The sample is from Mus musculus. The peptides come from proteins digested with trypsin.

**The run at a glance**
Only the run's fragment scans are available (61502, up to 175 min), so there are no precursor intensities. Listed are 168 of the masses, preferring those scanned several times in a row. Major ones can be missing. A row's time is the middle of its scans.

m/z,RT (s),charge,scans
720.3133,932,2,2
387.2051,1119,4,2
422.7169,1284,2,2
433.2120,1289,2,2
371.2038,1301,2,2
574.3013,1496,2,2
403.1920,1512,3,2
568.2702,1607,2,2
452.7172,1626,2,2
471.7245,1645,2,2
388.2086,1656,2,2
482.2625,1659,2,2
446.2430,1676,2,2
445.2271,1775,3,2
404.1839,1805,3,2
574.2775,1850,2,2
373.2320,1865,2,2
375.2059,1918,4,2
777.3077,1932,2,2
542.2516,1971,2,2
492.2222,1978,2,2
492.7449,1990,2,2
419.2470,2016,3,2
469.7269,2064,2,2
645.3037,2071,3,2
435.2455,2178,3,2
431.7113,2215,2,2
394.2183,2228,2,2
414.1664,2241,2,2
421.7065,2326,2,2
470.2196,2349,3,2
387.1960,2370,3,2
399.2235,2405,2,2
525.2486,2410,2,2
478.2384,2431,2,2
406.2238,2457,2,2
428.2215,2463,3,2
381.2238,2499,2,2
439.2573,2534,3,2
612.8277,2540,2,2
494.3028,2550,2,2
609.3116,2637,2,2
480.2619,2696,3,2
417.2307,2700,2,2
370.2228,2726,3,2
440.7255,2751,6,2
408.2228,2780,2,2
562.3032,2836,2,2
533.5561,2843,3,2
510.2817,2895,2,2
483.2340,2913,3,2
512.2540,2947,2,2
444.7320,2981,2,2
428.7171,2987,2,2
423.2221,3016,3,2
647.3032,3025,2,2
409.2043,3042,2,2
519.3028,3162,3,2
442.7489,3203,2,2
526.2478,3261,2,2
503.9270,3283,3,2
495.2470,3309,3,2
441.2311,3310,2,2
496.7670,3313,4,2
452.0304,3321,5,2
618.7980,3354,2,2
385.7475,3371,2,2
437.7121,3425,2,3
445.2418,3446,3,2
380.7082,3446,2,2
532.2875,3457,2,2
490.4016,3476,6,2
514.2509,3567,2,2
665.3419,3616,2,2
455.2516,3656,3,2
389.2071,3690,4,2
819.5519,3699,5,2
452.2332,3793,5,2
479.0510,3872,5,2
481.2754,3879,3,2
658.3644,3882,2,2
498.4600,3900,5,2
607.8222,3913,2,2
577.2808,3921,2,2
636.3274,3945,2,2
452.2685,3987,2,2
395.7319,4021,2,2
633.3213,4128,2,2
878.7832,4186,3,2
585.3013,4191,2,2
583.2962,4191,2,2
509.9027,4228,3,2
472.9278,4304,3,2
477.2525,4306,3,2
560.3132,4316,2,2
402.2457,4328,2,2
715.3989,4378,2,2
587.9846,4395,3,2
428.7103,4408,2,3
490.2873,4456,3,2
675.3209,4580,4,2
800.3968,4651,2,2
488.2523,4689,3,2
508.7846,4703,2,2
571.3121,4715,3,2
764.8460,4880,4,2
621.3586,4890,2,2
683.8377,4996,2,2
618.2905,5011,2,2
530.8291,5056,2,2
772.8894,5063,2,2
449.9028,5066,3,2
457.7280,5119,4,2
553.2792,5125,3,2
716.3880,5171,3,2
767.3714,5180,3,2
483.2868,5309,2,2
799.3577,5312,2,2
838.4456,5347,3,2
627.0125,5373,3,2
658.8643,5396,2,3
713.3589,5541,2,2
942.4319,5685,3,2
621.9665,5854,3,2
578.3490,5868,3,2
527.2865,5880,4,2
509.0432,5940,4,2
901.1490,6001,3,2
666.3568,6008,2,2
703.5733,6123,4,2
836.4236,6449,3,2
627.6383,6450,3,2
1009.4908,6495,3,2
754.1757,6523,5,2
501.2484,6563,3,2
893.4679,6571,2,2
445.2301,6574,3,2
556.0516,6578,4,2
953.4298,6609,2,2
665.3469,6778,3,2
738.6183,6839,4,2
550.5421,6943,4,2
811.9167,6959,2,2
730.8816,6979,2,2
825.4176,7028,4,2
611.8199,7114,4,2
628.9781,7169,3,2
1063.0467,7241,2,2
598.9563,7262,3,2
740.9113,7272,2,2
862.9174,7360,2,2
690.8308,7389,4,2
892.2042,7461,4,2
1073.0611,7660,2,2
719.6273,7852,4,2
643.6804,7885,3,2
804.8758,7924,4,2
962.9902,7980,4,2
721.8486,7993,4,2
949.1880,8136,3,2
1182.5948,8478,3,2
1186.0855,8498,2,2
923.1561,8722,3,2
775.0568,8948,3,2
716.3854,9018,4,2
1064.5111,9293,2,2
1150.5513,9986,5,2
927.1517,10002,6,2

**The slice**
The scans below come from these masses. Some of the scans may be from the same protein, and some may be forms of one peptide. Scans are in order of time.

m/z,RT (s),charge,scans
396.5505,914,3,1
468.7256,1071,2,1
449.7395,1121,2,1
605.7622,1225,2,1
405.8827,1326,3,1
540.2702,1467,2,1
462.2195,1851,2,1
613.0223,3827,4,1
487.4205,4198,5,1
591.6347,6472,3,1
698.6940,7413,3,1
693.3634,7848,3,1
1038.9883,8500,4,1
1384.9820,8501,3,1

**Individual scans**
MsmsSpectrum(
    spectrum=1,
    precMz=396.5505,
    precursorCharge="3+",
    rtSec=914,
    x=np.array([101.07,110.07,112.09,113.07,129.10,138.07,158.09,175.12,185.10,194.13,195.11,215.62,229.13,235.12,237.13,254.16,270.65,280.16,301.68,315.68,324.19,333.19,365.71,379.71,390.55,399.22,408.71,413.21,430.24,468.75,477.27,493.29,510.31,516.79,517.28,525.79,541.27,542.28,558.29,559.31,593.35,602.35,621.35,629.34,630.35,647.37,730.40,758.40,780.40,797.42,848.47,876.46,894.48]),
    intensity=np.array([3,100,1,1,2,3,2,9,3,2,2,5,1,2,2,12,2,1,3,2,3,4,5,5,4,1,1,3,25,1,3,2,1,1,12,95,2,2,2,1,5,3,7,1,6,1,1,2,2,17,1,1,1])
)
Ion assignments: H immonium = 110.07; y(10)++ = 525.79; y(4)+ = 430.24; y(8)+ = 797.42; int. PR = 254.16; y(10)-NH3++ = 517.28; y(1)+ = 175.12; int. PRPAAQ = 621.35; b(6)+ = 630.35; y(4)++ = 215.62; b(7)++ = 379.71; y(3)+ = 333.19; parent-H2O+++ = 390.55; y(4)-NH3+ = 413.21; Q immonium = 101.07; a(6)+ = 602.35; y(9)++ = 477.27; b(7)+ = 758.40; y(1)-NH3+ = 158.09; b(5)-NH3+ = 542.28; y(5)-NH3+ = 541.27; int. PRPAA = 493.29; b(6)++ = 315.68; y(8)-NH3+ = 780.40; b(2)+ = 235.12; y(5)-H2O++ = 270.65; y(5)+ = 558.29; y(6)+ = 629.34; y(8)++ = 399.22; y(10)-H2O++ = 516.79; R-NH3 immonium = 112.09; y(9)-NH3++ = 468.75; b(5)++ = 280.16; y(2)-NH3+ = 229.13; b(5)+ = 559.31
Rank 1: HPRPAAQPSAR - confident

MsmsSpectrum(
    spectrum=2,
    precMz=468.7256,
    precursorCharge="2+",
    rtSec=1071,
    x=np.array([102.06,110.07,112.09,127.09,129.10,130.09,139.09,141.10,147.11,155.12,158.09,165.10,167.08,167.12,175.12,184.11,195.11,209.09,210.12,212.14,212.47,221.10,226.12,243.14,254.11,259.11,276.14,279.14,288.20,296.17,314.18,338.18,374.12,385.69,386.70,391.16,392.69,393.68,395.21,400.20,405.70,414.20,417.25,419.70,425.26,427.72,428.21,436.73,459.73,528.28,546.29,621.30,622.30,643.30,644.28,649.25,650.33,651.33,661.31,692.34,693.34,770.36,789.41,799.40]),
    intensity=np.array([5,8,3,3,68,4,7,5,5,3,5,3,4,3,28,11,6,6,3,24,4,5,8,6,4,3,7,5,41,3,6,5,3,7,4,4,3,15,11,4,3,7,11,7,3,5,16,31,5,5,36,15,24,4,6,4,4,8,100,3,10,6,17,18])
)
Ion assignments: y(5)+ = 661.31; y(2)+ = 288.20; y(4)+ = 546.29; parent-CH4SO++ = 436.73; y(1)+ = 175.12; b(2)-CH4SO+ = 212.14; y(6)+ = 789.41; y(3)+ = 417.25; y(6)++ = 395.21; b(2)+ = 276.14; y(5)-NH3+ = 644.28; y(1)-NH3+ = 158.09; y(4)-H2O+ = 528.28; E immonium = 102.06; b(3)+ = 391.16; y(5)-H2O+ = 643.30; y(6)-NH3++ = 386.70; b(5)+ = 649.25; b(2)-NH3+ = 259.11; R-NH3 immonium = 112.09; int. DEE = 374.12
Rank 1: M(+15.99)KDEELR - confident

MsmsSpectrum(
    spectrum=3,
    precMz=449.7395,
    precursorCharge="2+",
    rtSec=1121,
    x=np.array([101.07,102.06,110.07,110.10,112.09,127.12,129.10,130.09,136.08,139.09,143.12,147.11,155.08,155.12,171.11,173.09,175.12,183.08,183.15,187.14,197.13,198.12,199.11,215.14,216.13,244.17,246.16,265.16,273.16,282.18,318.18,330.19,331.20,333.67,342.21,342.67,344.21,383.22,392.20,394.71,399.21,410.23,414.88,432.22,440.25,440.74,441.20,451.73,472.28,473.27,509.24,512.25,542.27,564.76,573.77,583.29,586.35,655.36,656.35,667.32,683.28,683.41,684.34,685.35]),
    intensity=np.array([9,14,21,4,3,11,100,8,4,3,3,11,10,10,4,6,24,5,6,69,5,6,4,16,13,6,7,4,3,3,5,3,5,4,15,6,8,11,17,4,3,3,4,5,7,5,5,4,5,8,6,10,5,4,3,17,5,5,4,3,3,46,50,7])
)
Ion assignments: a(2)+ = 187.14; y(6)+ = 684.34; y(1)+ = 175.12; H immonium = 110.07; y(5)+ = 583.29; b(2)+ = 215.14; E immonium = 102.06; y(3)+ = 383.22; y(4)+ = 512.25; y(2)+ = 246.16; y(6)++ = 342.67; parent-H2O++ = 440.74; b(2)-H2O+ = 197.13; y(6)-H2O++ = 333.67; R-NH3 immonium = 112.09; y(7)++ = 399.21; y(6)-NH3+ = 667.32
Rank 1: TLTAEHAR - confident

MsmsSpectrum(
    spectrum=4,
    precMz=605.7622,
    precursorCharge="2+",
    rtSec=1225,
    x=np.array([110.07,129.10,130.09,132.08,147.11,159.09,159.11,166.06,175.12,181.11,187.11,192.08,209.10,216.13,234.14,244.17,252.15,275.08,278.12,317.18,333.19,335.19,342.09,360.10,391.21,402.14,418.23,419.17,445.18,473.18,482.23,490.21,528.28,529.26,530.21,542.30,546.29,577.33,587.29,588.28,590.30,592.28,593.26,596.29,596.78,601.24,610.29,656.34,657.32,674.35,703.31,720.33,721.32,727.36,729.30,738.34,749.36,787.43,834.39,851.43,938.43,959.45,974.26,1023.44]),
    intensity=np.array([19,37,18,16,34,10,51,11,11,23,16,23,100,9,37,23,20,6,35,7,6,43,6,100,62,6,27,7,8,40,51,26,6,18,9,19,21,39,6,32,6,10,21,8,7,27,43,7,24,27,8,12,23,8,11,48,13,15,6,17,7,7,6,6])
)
Ion assignments: b(2)+ = 209.10; b(3)+ = 360.10; y(4)+ = 482.23; y(6)+ = 738.34; y(3)+ = 335.19; y(5)+ = 610.29; b(4)+ = 473.18; y(1)-H2O+ = 129.10; y(2)+ = 234.14; y(1)+ = 147.11; b(5)+ = 601.24; y(4)-CH4SO+ = 418.23; y(6)-NH3+ = 721.32; a(2)+ = 181.11; y(5)-CH4SO+ = 546.29; y(5)-NH3+ = 593.26; H immonium = 110.07; y(1)-NH3+ = 130.09; y(7)+ = 851.43; y(7)-CH4SO+ = 787.43; y(6)-H2O+ = 720.33; b(6)+ = 729.30; y(5)-H2O+ = 592.28; int. HC(+47.98)IQ = 530.21; y(2)-H2O+ = 216.13; a(4)+ = 445.18; y(3)-H2O+ = 317.18; y(8)-CH4SO+ = 938.43; int. HC(+47.98)I = 402.14; y(7)-NH3+ = 834.39; b(3)-H2O+ = 342.09
Rank 1: AHC(+47.98)IQQM(+15.99)TSK - probable

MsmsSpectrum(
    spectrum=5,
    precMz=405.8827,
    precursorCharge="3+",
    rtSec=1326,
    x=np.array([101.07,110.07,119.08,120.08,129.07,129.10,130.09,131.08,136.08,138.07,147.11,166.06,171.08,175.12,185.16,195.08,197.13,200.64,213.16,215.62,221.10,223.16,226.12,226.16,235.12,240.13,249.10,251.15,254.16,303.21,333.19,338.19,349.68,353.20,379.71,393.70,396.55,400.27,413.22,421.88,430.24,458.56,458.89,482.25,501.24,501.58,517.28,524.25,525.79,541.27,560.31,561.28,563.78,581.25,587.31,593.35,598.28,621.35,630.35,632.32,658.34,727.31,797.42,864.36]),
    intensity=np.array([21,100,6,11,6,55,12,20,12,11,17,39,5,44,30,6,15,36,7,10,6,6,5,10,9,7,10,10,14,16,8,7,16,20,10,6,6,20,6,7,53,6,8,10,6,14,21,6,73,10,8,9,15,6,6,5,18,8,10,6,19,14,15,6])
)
Against scan 1, this peptide measures about 28.00 Da heavier. Shared peaks include that scan's y(1)+, y(3)+, y(4)+, y(4)++, y(8)+ and y(10)++. Shifted by that mass, divided by the ion's charge: scan 1's b(5)+ to 587.31, b(6)+ to 658.34, b(7)++ to 393.70.
Ion assignments: H immonium = 110.07; y(10)++ = 525.79; y(4)+ = 430.24; y(1)+ = 175.12; b(1)+ = 166.06; Q immonium = 101.07; y(10)-NH3++ = 517.28; b(6)+ = 658.34; y(8)+ = 797.42; int. PR = 254.16; a(1)+ = 138.07; y(4)++ = 215.62; a(6)+ = 630.35; y(5)-NH3+ = 541.27; a(2)+ = 235.12; y(3)+ = 333.19; int. PRPAAQ = 621.35; int. PAA = 240.13; y(4)-NH3+ = 413.22; b(5)+ = 587.31; b(7)++ = 393.70; int. QP = 226.12
Rank 1: (+27.99)-HPRPAAQPSAR - probable

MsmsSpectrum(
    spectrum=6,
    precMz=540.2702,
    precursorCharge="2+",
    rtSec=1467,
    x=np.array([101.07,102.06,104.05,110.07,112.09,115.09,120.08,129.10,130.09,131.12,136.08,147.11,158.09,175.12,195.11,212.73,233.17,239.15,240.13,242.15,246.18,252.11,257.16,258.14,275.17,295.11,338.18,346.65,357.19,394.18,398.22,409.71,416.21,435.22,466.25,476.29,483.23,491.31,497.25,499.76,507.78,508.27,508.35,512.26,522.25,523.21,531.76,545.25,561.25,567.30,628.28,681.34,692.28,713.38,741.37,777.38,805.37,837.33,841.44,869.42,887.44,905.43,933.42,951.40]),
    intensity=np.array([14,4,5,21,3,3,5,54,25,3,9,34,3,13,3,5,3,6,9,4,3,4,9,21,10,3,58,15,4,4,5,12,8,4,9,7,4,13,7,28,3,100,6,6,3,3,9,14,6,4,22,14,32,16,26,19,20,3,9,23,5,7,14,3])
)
Ion assignments: parent-CH4SO++ = 508.27; y(1)-H2O+ = 129.10; y(1)+ = 147.11; b(5)+ = 692.28; b(6)-CH4SO+ = 741.37; y(1)-NH3+ = 130.09; b(7)-CH4SO+ = 869.42; b(5)-CH4SO+ = 628.28; y(2)-NH3+ = 258.14; b(6)+ = 805.37; a(6)+ = 777.38; b(5)++ = 346.65; b(7)+ = 933.42; b(4)+ = 545.25; Q immonium = 101.07; y(2)+ = 275.17; parent-NH3++ = 531.76; y(2)-H2O+ = 257.16; b(3)+ = 416.21; a(7)+ = 905.43; M immonium = 104.05; b(6)-H2O++ = 394.18; E immonium = 102.06; R-NH3 immonium = 112.09
Rank 1: RMQEM(+15.99)LQK - probable

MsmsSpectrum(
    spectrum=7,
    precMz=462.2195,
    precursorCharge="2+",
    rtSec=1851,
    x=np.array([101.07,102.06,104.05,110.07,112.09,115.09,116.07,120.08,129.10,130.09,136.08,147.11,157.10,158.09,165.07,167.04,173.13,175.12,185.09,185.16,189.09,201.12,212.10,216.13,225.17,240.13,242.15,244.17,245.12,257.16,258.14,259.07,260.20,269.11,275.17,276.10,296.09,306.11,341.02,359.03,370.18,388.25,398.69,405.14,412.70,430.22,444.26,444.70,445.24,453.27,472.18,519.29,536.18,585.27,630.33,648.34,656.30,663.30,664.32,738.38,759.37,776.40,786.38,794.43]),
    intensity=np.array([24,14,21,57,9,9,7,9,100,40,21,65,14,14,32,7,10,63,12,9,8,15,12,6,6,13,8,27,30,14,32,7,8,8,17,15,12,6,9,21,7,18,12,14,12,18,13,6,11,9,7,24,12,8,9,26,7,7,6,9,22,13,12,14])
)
Compared with scan 6, this peptide measures about 156.10 Da lighter. Shared peaks include scan 6's y(1)+ and y(2)+. Shifted by that mass: scan 6's b(5)+ to 536.18 (b(4)+ here).
Ion assignments: y(1)-H2O+ = 129.10; y(1)+ = 147.11; y(1)-NH3+ = 130.09; y(2)-NH3+ = 258.14; y(5)+ = 648.34; y(4)+ = 519.29; Q immonium = 101.07; y(6)-NH3+ = 759.37; M immonium = 104.05; parent-CH4SO++ = 430.22; y(3)+ = 388.25; y(2)+ = 275.17; b(2)+ = 276.10; b(3)+ = 405.14; y(2)-H2O+ = 257.16; E immonium = 102.06; y(6)+ = 776.40; b(4)+ = 536.18; b(2)-CH4SO+ = 212.10; y(5)-H2O+ = 630.33; b(5)-CH4SO+ = 585.27; b(2)-NH3+ = 259.07; b(4)-CH4SO+ = 472.18
Rank 1: M(+15.99)QEMLQK - confident

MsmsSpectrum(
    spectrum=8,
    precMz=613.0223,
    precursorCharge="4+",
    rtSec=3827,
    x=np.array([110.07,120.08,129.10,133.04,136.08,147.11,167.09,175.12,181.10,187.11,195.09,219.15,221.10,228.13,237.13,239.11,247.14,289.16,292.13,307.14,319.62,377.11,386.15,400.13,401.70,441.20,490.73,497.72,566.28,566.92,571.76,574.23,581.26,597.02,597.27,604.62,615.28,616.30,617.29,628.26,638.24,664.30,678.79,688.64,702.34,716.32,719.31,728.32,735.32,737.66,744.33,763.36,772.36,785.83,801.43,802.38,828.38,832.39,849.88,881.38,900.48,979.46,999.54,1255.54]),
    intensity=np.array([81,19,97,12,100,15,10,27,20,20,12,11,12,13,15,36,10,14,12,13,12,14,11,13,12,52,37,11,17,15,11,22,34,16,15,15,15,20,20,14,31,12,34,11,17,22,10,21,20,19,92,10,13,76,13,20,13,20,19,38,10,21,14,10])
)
Ion assignments: Y immonium = 136.08; y(5)+ = 744.33; H immonium = 110.07; y(12)++ = 785.83; y(6)++ = 441.20; y(6)+ = 881.38; y(7)++ = 490.73; b(2)+ = 239.11; y(10)++ = 678.79; y(4)+ = 581.26; b(5)+ = 638.24; y(1)+ = 175.12; b(5)-CH4SO+ = 574.23; y(11)++ = 728.32; b(12)++ = 735.32; y(17)+++ = 737.66; y(13)++ = 849.88; parent-CH4SO++++ = 597.02; y(14)+++ = 604.62; int. VH = 237.13; parent-CH4SO++++ M+1 = 597.27; y(13)+++ = 566.92; int. TC(+57.02)D = 377.11; y(9)++ = 628.26; int. M(+15.99)HD = 400.13; b(2)-H2O+ = 221.10; C(cam) immonium = 133.04; b(5)++ = 319.62; b(8)++ = 497.72; b(3)+ = 386.15; y(16)+++ = 688.64; y(11)-H2O++ = 719.31
Rank 1: THM(+15.99)HDLKDVTC(+57.02)DVHYENYR - confident

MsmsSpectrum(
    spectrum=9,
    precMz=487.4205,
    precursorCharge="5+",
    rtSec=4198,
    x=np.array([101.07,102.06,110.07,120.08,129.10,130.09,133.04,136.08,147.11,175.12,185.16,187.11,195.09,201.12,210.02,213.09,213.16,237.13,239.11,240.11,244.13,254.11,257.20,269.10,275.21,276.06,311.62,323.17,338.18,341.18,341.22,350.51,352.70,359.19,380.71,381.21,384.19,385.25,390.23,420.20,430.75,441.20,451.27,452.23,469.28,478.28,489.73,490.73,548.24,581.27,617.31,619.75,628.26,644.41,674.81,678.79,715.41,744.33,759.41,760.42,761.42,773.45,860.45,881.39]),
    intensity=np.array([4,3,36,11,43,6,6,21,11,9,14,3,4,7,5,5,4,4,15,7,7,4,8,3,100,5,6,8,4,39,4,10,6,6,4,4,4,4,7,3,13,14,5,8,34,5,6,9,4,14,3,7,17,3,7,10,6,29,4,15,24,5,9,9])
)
Relative to scan 8, the neutral mass is about 15.99 Da lighter. The peaks in common include scan 8's y(1)+, y(4)+, y(5)+, y(6)+, y(6)++, y(7)++, y(9)++ and y(10)++. Moved by the same mass, divided by the ion's charge: scan 8's b(5)++ to 311.62, b(8)++ to 489.73.
Ion assignments: H immonium = 110.07; y(5)+ = 744.33; Y immonium = 136.08; y(9)++ = 628.26; b(2)+ = 239.11; y(6)++ = 441.20; y(4)+ = 581.27; y(10)++ = 678.79; y(1)+ = 175.12; y(6)+ = 881.39; y(7)++ = 490.73; y(3)+ = 452.23; y(9)-NH3++ = 619.75; C(cam) immonium = 133.04; b(5)++ = 311.62; b(8)++ = 489.73; y(2)+ = 338.18; y(8)++ = 548.24; b(4)++ = 254.11; E immonium = 102.06
Rank 1: THMHDLKDVTC(+57.02)DVHYENYR - confident

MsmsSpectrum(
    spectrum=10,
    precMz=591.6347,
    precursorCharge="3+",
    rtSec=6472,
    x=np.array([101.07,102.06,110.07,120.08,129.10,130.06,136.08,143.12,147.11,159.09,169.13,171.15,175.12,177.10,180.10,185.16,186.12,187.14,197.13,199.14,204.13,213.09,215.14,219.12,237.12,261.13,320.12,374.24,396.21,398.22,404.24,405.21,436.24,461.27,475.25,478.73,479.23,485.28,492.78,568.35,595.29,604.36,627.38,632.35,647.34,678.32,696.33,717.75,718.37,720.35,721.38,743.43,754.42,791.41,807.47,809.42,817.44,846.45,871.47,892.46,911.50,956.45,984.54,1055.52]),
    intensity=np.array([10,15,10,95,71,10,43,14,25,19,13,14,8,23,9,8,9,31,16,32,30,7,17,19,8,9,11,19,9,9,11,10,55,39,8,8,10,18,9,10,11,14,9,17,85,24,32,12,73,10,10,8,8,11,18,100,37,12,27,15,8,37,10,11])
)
Ion assignments: b(7)+ = 809.42; F immonium = 120.08; y(7)+ = 647.34; y(8)+ = 718.37; y(1)-H2O+ = 129.10; y(5)+ = 461.27; b(8)+ = 956.45; y(9)+ = 817.44; b(6)+ = 696.33; int. TL-CO = 187.14; y(2)+ = 204.13; y(1)+ = 147.11; b(6)-H2O+ = 678.32; y(4)+ = 374.24; int. TL = 215.14; int. TL-H2O = 197.13; E immonium = 102.06; b(8)-CH4SO+ = 892.46; b(7)-H2O+ = 791.41; b(5)+ = 595.29; b(9)+ = 1055.52; int. GFD = 320.12; b(7)++ = 405.21; b(8)++ M+1 = 479.23; b(2)+ = 186.12; b(7)-H2O++ = 396.21; int. LM(+15.99) = 261.13; b(8)++ = 478.73
Rank 1: KGFDFTLM(+15.99)VAGESGLGK - confident

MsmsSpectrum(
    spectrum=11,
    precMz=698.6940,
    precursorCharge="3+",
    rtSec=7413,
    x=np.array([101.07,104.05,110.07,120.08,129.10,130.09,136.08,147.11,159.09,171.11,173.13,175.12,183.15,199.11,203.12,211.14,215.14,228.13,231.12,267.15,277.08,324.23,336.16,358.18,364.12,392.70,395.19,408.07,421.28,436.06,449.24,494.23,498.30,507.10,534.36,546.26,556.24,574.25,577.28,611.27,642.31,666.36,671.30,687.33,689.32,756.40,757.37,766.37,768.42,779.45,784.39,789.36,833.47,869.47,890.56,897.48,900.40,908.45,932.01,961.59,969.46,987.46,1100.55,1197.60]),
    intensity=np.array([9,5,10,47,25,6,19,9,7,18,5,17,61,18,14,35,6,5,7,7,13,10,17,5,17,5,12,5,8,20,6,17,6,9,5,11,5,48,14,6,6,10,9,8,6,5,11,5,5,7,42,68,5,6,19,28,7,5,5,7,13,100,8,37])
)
Ion assignments: y(9)+ = 987.46; y(7)+ = 789.36; int. PI-CO = 183.15; b(5)+ = 574.25; b(7)+ = 784.39; y(11)+ = 1197.60; int. PI = 211.14; b(8)+ = 897.48; y(1)-H2O+ = 129.10; int. PT-CO = 171.11; int. PT = 199.11; b(3)+ = 364.12; y(9)++ = 494.23; y(5)+ = 577.28; b(2)+ = 277.08; y(7)++ = 395.19; a(5)+ = 546.26; int. IPI = 324.23; y(1)+ = 147.11; y(10)+ = 1100.55; int. PIPI = 421.28; y(1)-NH3+ = 130.09; int. PTPDAE = 611.27; b(5)-H2O+ = 556.24; int. PIPIL = 534.36; b(7)-H2O+ = 766.37; b(8)-CH4SO+ = 833.47; M immonium = 104.05; a(7)+ = 756.40
Rank 1: M(+15.99)ESPIPILPLPTPDAETEK - confident

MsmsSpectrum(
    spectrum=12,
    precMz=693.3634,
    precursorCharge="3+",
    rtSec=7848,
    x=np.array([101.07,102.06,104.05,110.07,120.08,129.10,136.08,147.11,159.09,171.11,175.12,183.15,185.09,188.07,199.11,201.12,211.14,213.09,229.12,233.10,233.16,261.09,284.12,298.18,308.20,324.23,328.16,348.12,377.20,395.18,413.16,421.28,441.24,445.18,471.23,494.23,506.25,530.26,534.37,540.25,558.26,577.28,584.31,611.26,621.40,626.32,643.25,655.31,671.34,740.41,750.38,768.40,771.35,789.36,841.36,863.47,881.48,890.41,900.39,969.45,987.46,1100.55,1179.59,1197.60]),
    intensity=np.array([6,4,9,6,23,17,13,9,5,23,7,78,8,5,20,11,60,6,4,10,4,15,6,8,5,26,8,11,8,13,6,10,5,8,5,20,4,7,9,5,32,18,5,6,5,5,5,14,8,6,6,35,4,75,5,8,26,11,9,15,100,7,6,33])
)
Against scan 11, this peptide measures about 15.99 Da lighter. Shared peaks include that scan's y(1)+, y(5)+, y(7)+, y(7)++, y(9)+, y(9)++, y(10)+ and y(11)+. Shifted by that mass: scan 11's b(2)+ to 261.09, b(3)+ to 348.12, b(5)+ to 558.26, b(7)+ to 768.40, b(8)+ to 881.48.
Ion assignments: y(9)+ = 987.46; int. PI-CO = 183.15; y(7)+ = 789.36; int. PI = 211.14; b(7)+ = 768.40; y(11)+ = 1197.60; b(5)+ = 558.26; int. IPI = 324.23; b(8)+ = 881.48; int. PT-CO = 171.11; int. PT = 199.11; y(9)++ = 494.23; y(5)+ = 577.28; y(1)-H2O+ = 129.10; b(2)+ = 261.09; y(9)-H2O+ = 969.45; b(6)+ = 655.31; y(7)++ = 395.18; b(3)+ = 348.12; y(8)+ = 890.41; int. PIPI = 421.28; a(2)+ = 233.10; int. PIPIL = 534.37; M immonium = 104.05; y(1)+ = 147.11; int. SP = 185.09; y(3)+ = 377.20; int. SPI = 298.18; b(8)-H2O+ = 863.47; b(4)+ = 445.18; a(5)+ = 530.26; y(10)+ = 1100.55; y(11)-H2O+ = 1179.59; int. PDA = 284.12; a(7)+ = 740.41; b(7)-H2O+ = 750.38; int. PD = 213.09; int. PDAETE = 643.25; int. PIP = 308.20; b(5)-H2O+ = 540.25; y(7)-H2O+ = 771.35; E immonium = 102.06; y(4)+ = 506.25
Rank 1: MESPIPILPLPTPDAETEK - confident

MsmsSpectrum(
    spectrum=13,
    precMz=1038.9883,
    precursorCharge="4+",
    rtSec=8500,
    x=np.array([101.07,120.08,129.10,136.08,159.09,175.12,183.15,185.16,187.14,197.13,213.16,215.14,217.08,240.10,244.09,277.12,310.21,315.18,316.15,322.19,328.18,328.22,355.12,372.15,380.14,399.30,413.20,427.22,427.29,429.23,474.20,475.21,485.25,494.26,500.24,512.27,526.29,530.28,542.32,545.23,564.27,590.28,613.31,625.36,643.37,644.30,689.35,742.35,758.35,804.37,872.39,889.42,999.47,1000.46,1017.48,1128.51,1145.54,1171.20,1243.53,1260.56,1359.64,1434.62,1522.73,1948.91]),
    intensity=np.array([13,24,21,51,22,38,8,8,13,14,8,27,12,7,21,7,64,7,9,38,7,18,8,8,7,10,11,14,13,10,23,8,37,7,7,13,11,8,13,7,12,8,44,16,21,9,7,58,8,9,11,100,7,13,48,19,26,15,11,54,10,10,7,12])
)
Ion assignments: y(6)+ = 889.42; b(3)-H2O+ = 310.21; y(5)+ = 742.35; y(9)+ = 1260.56; Y immonium = 136.08; y(7)+ = 1017.48; y(4)+ = 613.31; y(1)+ = 175.12; y(2)+ = 322.19; y(3)+ = 485.25; b(2)+ = 215.14; y(8)+ = 1145.54; F immonium = 120.08; int. PGFGD = 474.20; W immonium = 159.09; int. DQ = 244.09; b(6)+ = 643.37; y(8)-NH3+ = 1128.51; b(3)+ = 328.22; b(6)-H2O+ = 625.36; int. PITD = 427.22; b(2)-H2O+ = 197.13; Q immonium = 101.07; a(2)+ = 187.14; b(5)+ = 542.32; b(4)+ = 427.29; y(7)-NH3+ = 1000.46; int. DT = 217.08; y(15)+ = 1948.91; y(8)-H2O++ = 564.27; y(9)-NH3+ = 1243.53; int. VDTP = 413.20; int. TIVD = 429.23; a(4)+ = 399.30; y(10)+ = 1359.64; int. VDT = 316.15; int. IV-CO = 185.16; int. DQQ = 372.15; int. IV = 213.16; int. PITDY = 590.28; int. C(+57.02)WK = 475.21; y(7)-H2O++ = 500.24; int. TDY = 380.14; int. WK = 315.18; int. IVD = 328.18; int. FE = 277.12; int. PGFGDA = 545.23; int. PITDYV = 689.35; y(7)-H2O+ = 999.47
Rank 1: LTIVDTPGFGDAVNNSEC(+57.02)WKPITDYVDQQFEQYFR - probable

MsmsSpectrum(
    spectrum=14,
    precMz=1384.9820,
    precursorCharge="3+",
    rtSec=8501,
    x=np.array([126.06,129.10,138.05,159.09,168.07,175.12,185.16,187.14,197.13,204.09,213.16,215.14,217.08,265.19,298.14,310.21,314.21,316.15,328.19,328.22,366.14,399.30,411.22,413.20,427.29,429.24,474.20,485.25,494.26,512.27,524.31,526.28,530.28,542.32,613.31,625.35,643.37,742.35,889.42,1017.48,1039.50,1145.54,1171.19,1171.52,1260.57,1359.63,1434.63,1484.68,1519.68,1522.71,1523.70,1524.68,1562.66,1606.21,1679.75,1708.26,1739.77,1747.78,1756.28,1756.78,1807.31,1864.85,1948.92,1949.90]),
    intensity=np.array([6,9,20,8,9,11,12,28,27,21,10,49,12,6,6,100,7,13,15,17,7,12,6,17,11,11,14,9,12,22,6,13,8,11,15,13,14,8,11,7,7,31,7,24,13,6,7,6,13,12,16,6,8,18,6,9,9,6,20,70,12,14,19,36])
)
Same neutral mass as scan 13, at another charge and at about the same time. Recurring here: that scan's y(4)+, y(5)+, y(6)+, y(7)+, y(8)+, y(9)+, y(10)+ and y(15)+.
Ion assignments: b(3)-H2O+ = 310.21; b(2)+ = 215.14; y(8)+ = 1145.54; a(2)+ = 187.14; b(2)-H2O+ = 197.13; y(15)+ = 1948.92; b(3)+ = 328.22; int. VDTP = 413.20; y(11)+ M+1 = 1523.70; int. IVD = 328.19; y(4)+ = 613.31; b(6)+ = 643.37; int. PGFGD = 474.20; int. VDT = 316.15; b(6)-H2O+ = 625.35; y(9)+ = 1260.57; int. DT = 217.08; int. IV-CO = 185.16; y(11)+ = 1522.71; a(4)+ = 399.30; y(1)+ = 175.12; int. TIVD = 429.24; b(5)+ = 542.32; y(6)+ = 889.42; b(4)+ = 427.29; int. IV = 213.16; y(3)+ = 485.25; y(5)+ = 742.35; W immonium = 159.09; int. TIV = 314.21; y(7)+ = 1017.48; y(10)+ = 1359.63; int. VDT-H2O = 298.14; b(5)-H2O+ = 524.31
Rank 1: LTIVDTPGFGDAVNNSEC(+57.02)WKPITDYVDQQFEQYFR - probable

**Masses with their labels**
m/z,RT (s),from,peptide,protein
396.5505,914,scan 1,HPRPAAQPSAR,Mtch1
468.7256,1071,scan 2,M(+15.99)KDEELR,Septin5
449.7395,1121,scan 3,TLTAEHAR,Dennd11
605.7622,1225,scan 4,AHC(+47.98)IQQM(+15.99)TSK,Septin5
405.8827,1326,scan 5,(+27.99)-HPRPAAQPSAR,Mtch1
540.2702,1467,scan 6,RMQEM(+15.99)LQK,Septin5
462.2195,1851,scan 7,M(+15.99)QEMLQK,Septin5
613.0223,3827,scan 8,THM(+15.99)HDLKDVTC(+57.02)DVHYENYR,Septin5
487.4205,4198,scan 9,THMHDLKDVTC(+57.02)DVHYENYR,Septin5
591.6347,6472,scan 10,KGFDFTLM(+15.99)VAGESGLGK,Septin5 (or a close relative)
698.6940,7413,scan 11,M(+15.99)ESPIPILPLPTPDAETEK,Septin5
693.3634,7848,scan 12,MESPIPILPLPTPDAETEK,Septin5
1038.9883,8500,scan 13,LTIVDTPGFGDAVNNSEC(+57.02)WKPITDYVDQQFEQYFR,Septin5
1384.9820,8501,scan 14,LTIVDTPGFGDAVNNSEC(+57.02)WKPITDYVDQQFEQYFR,Septin5

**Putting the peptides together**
- Scans 2, 4, 6, 7, 8, 9, 10, 11, 12, 13 and 14: 8 peptides of Septin-5 (Septin5, Q9Z2Q6). These scans cover residues 41-57, 104-138, 290-318, 325-343 and 347-361 of its 369 residues. 1 of the peptides could also come from a close relative.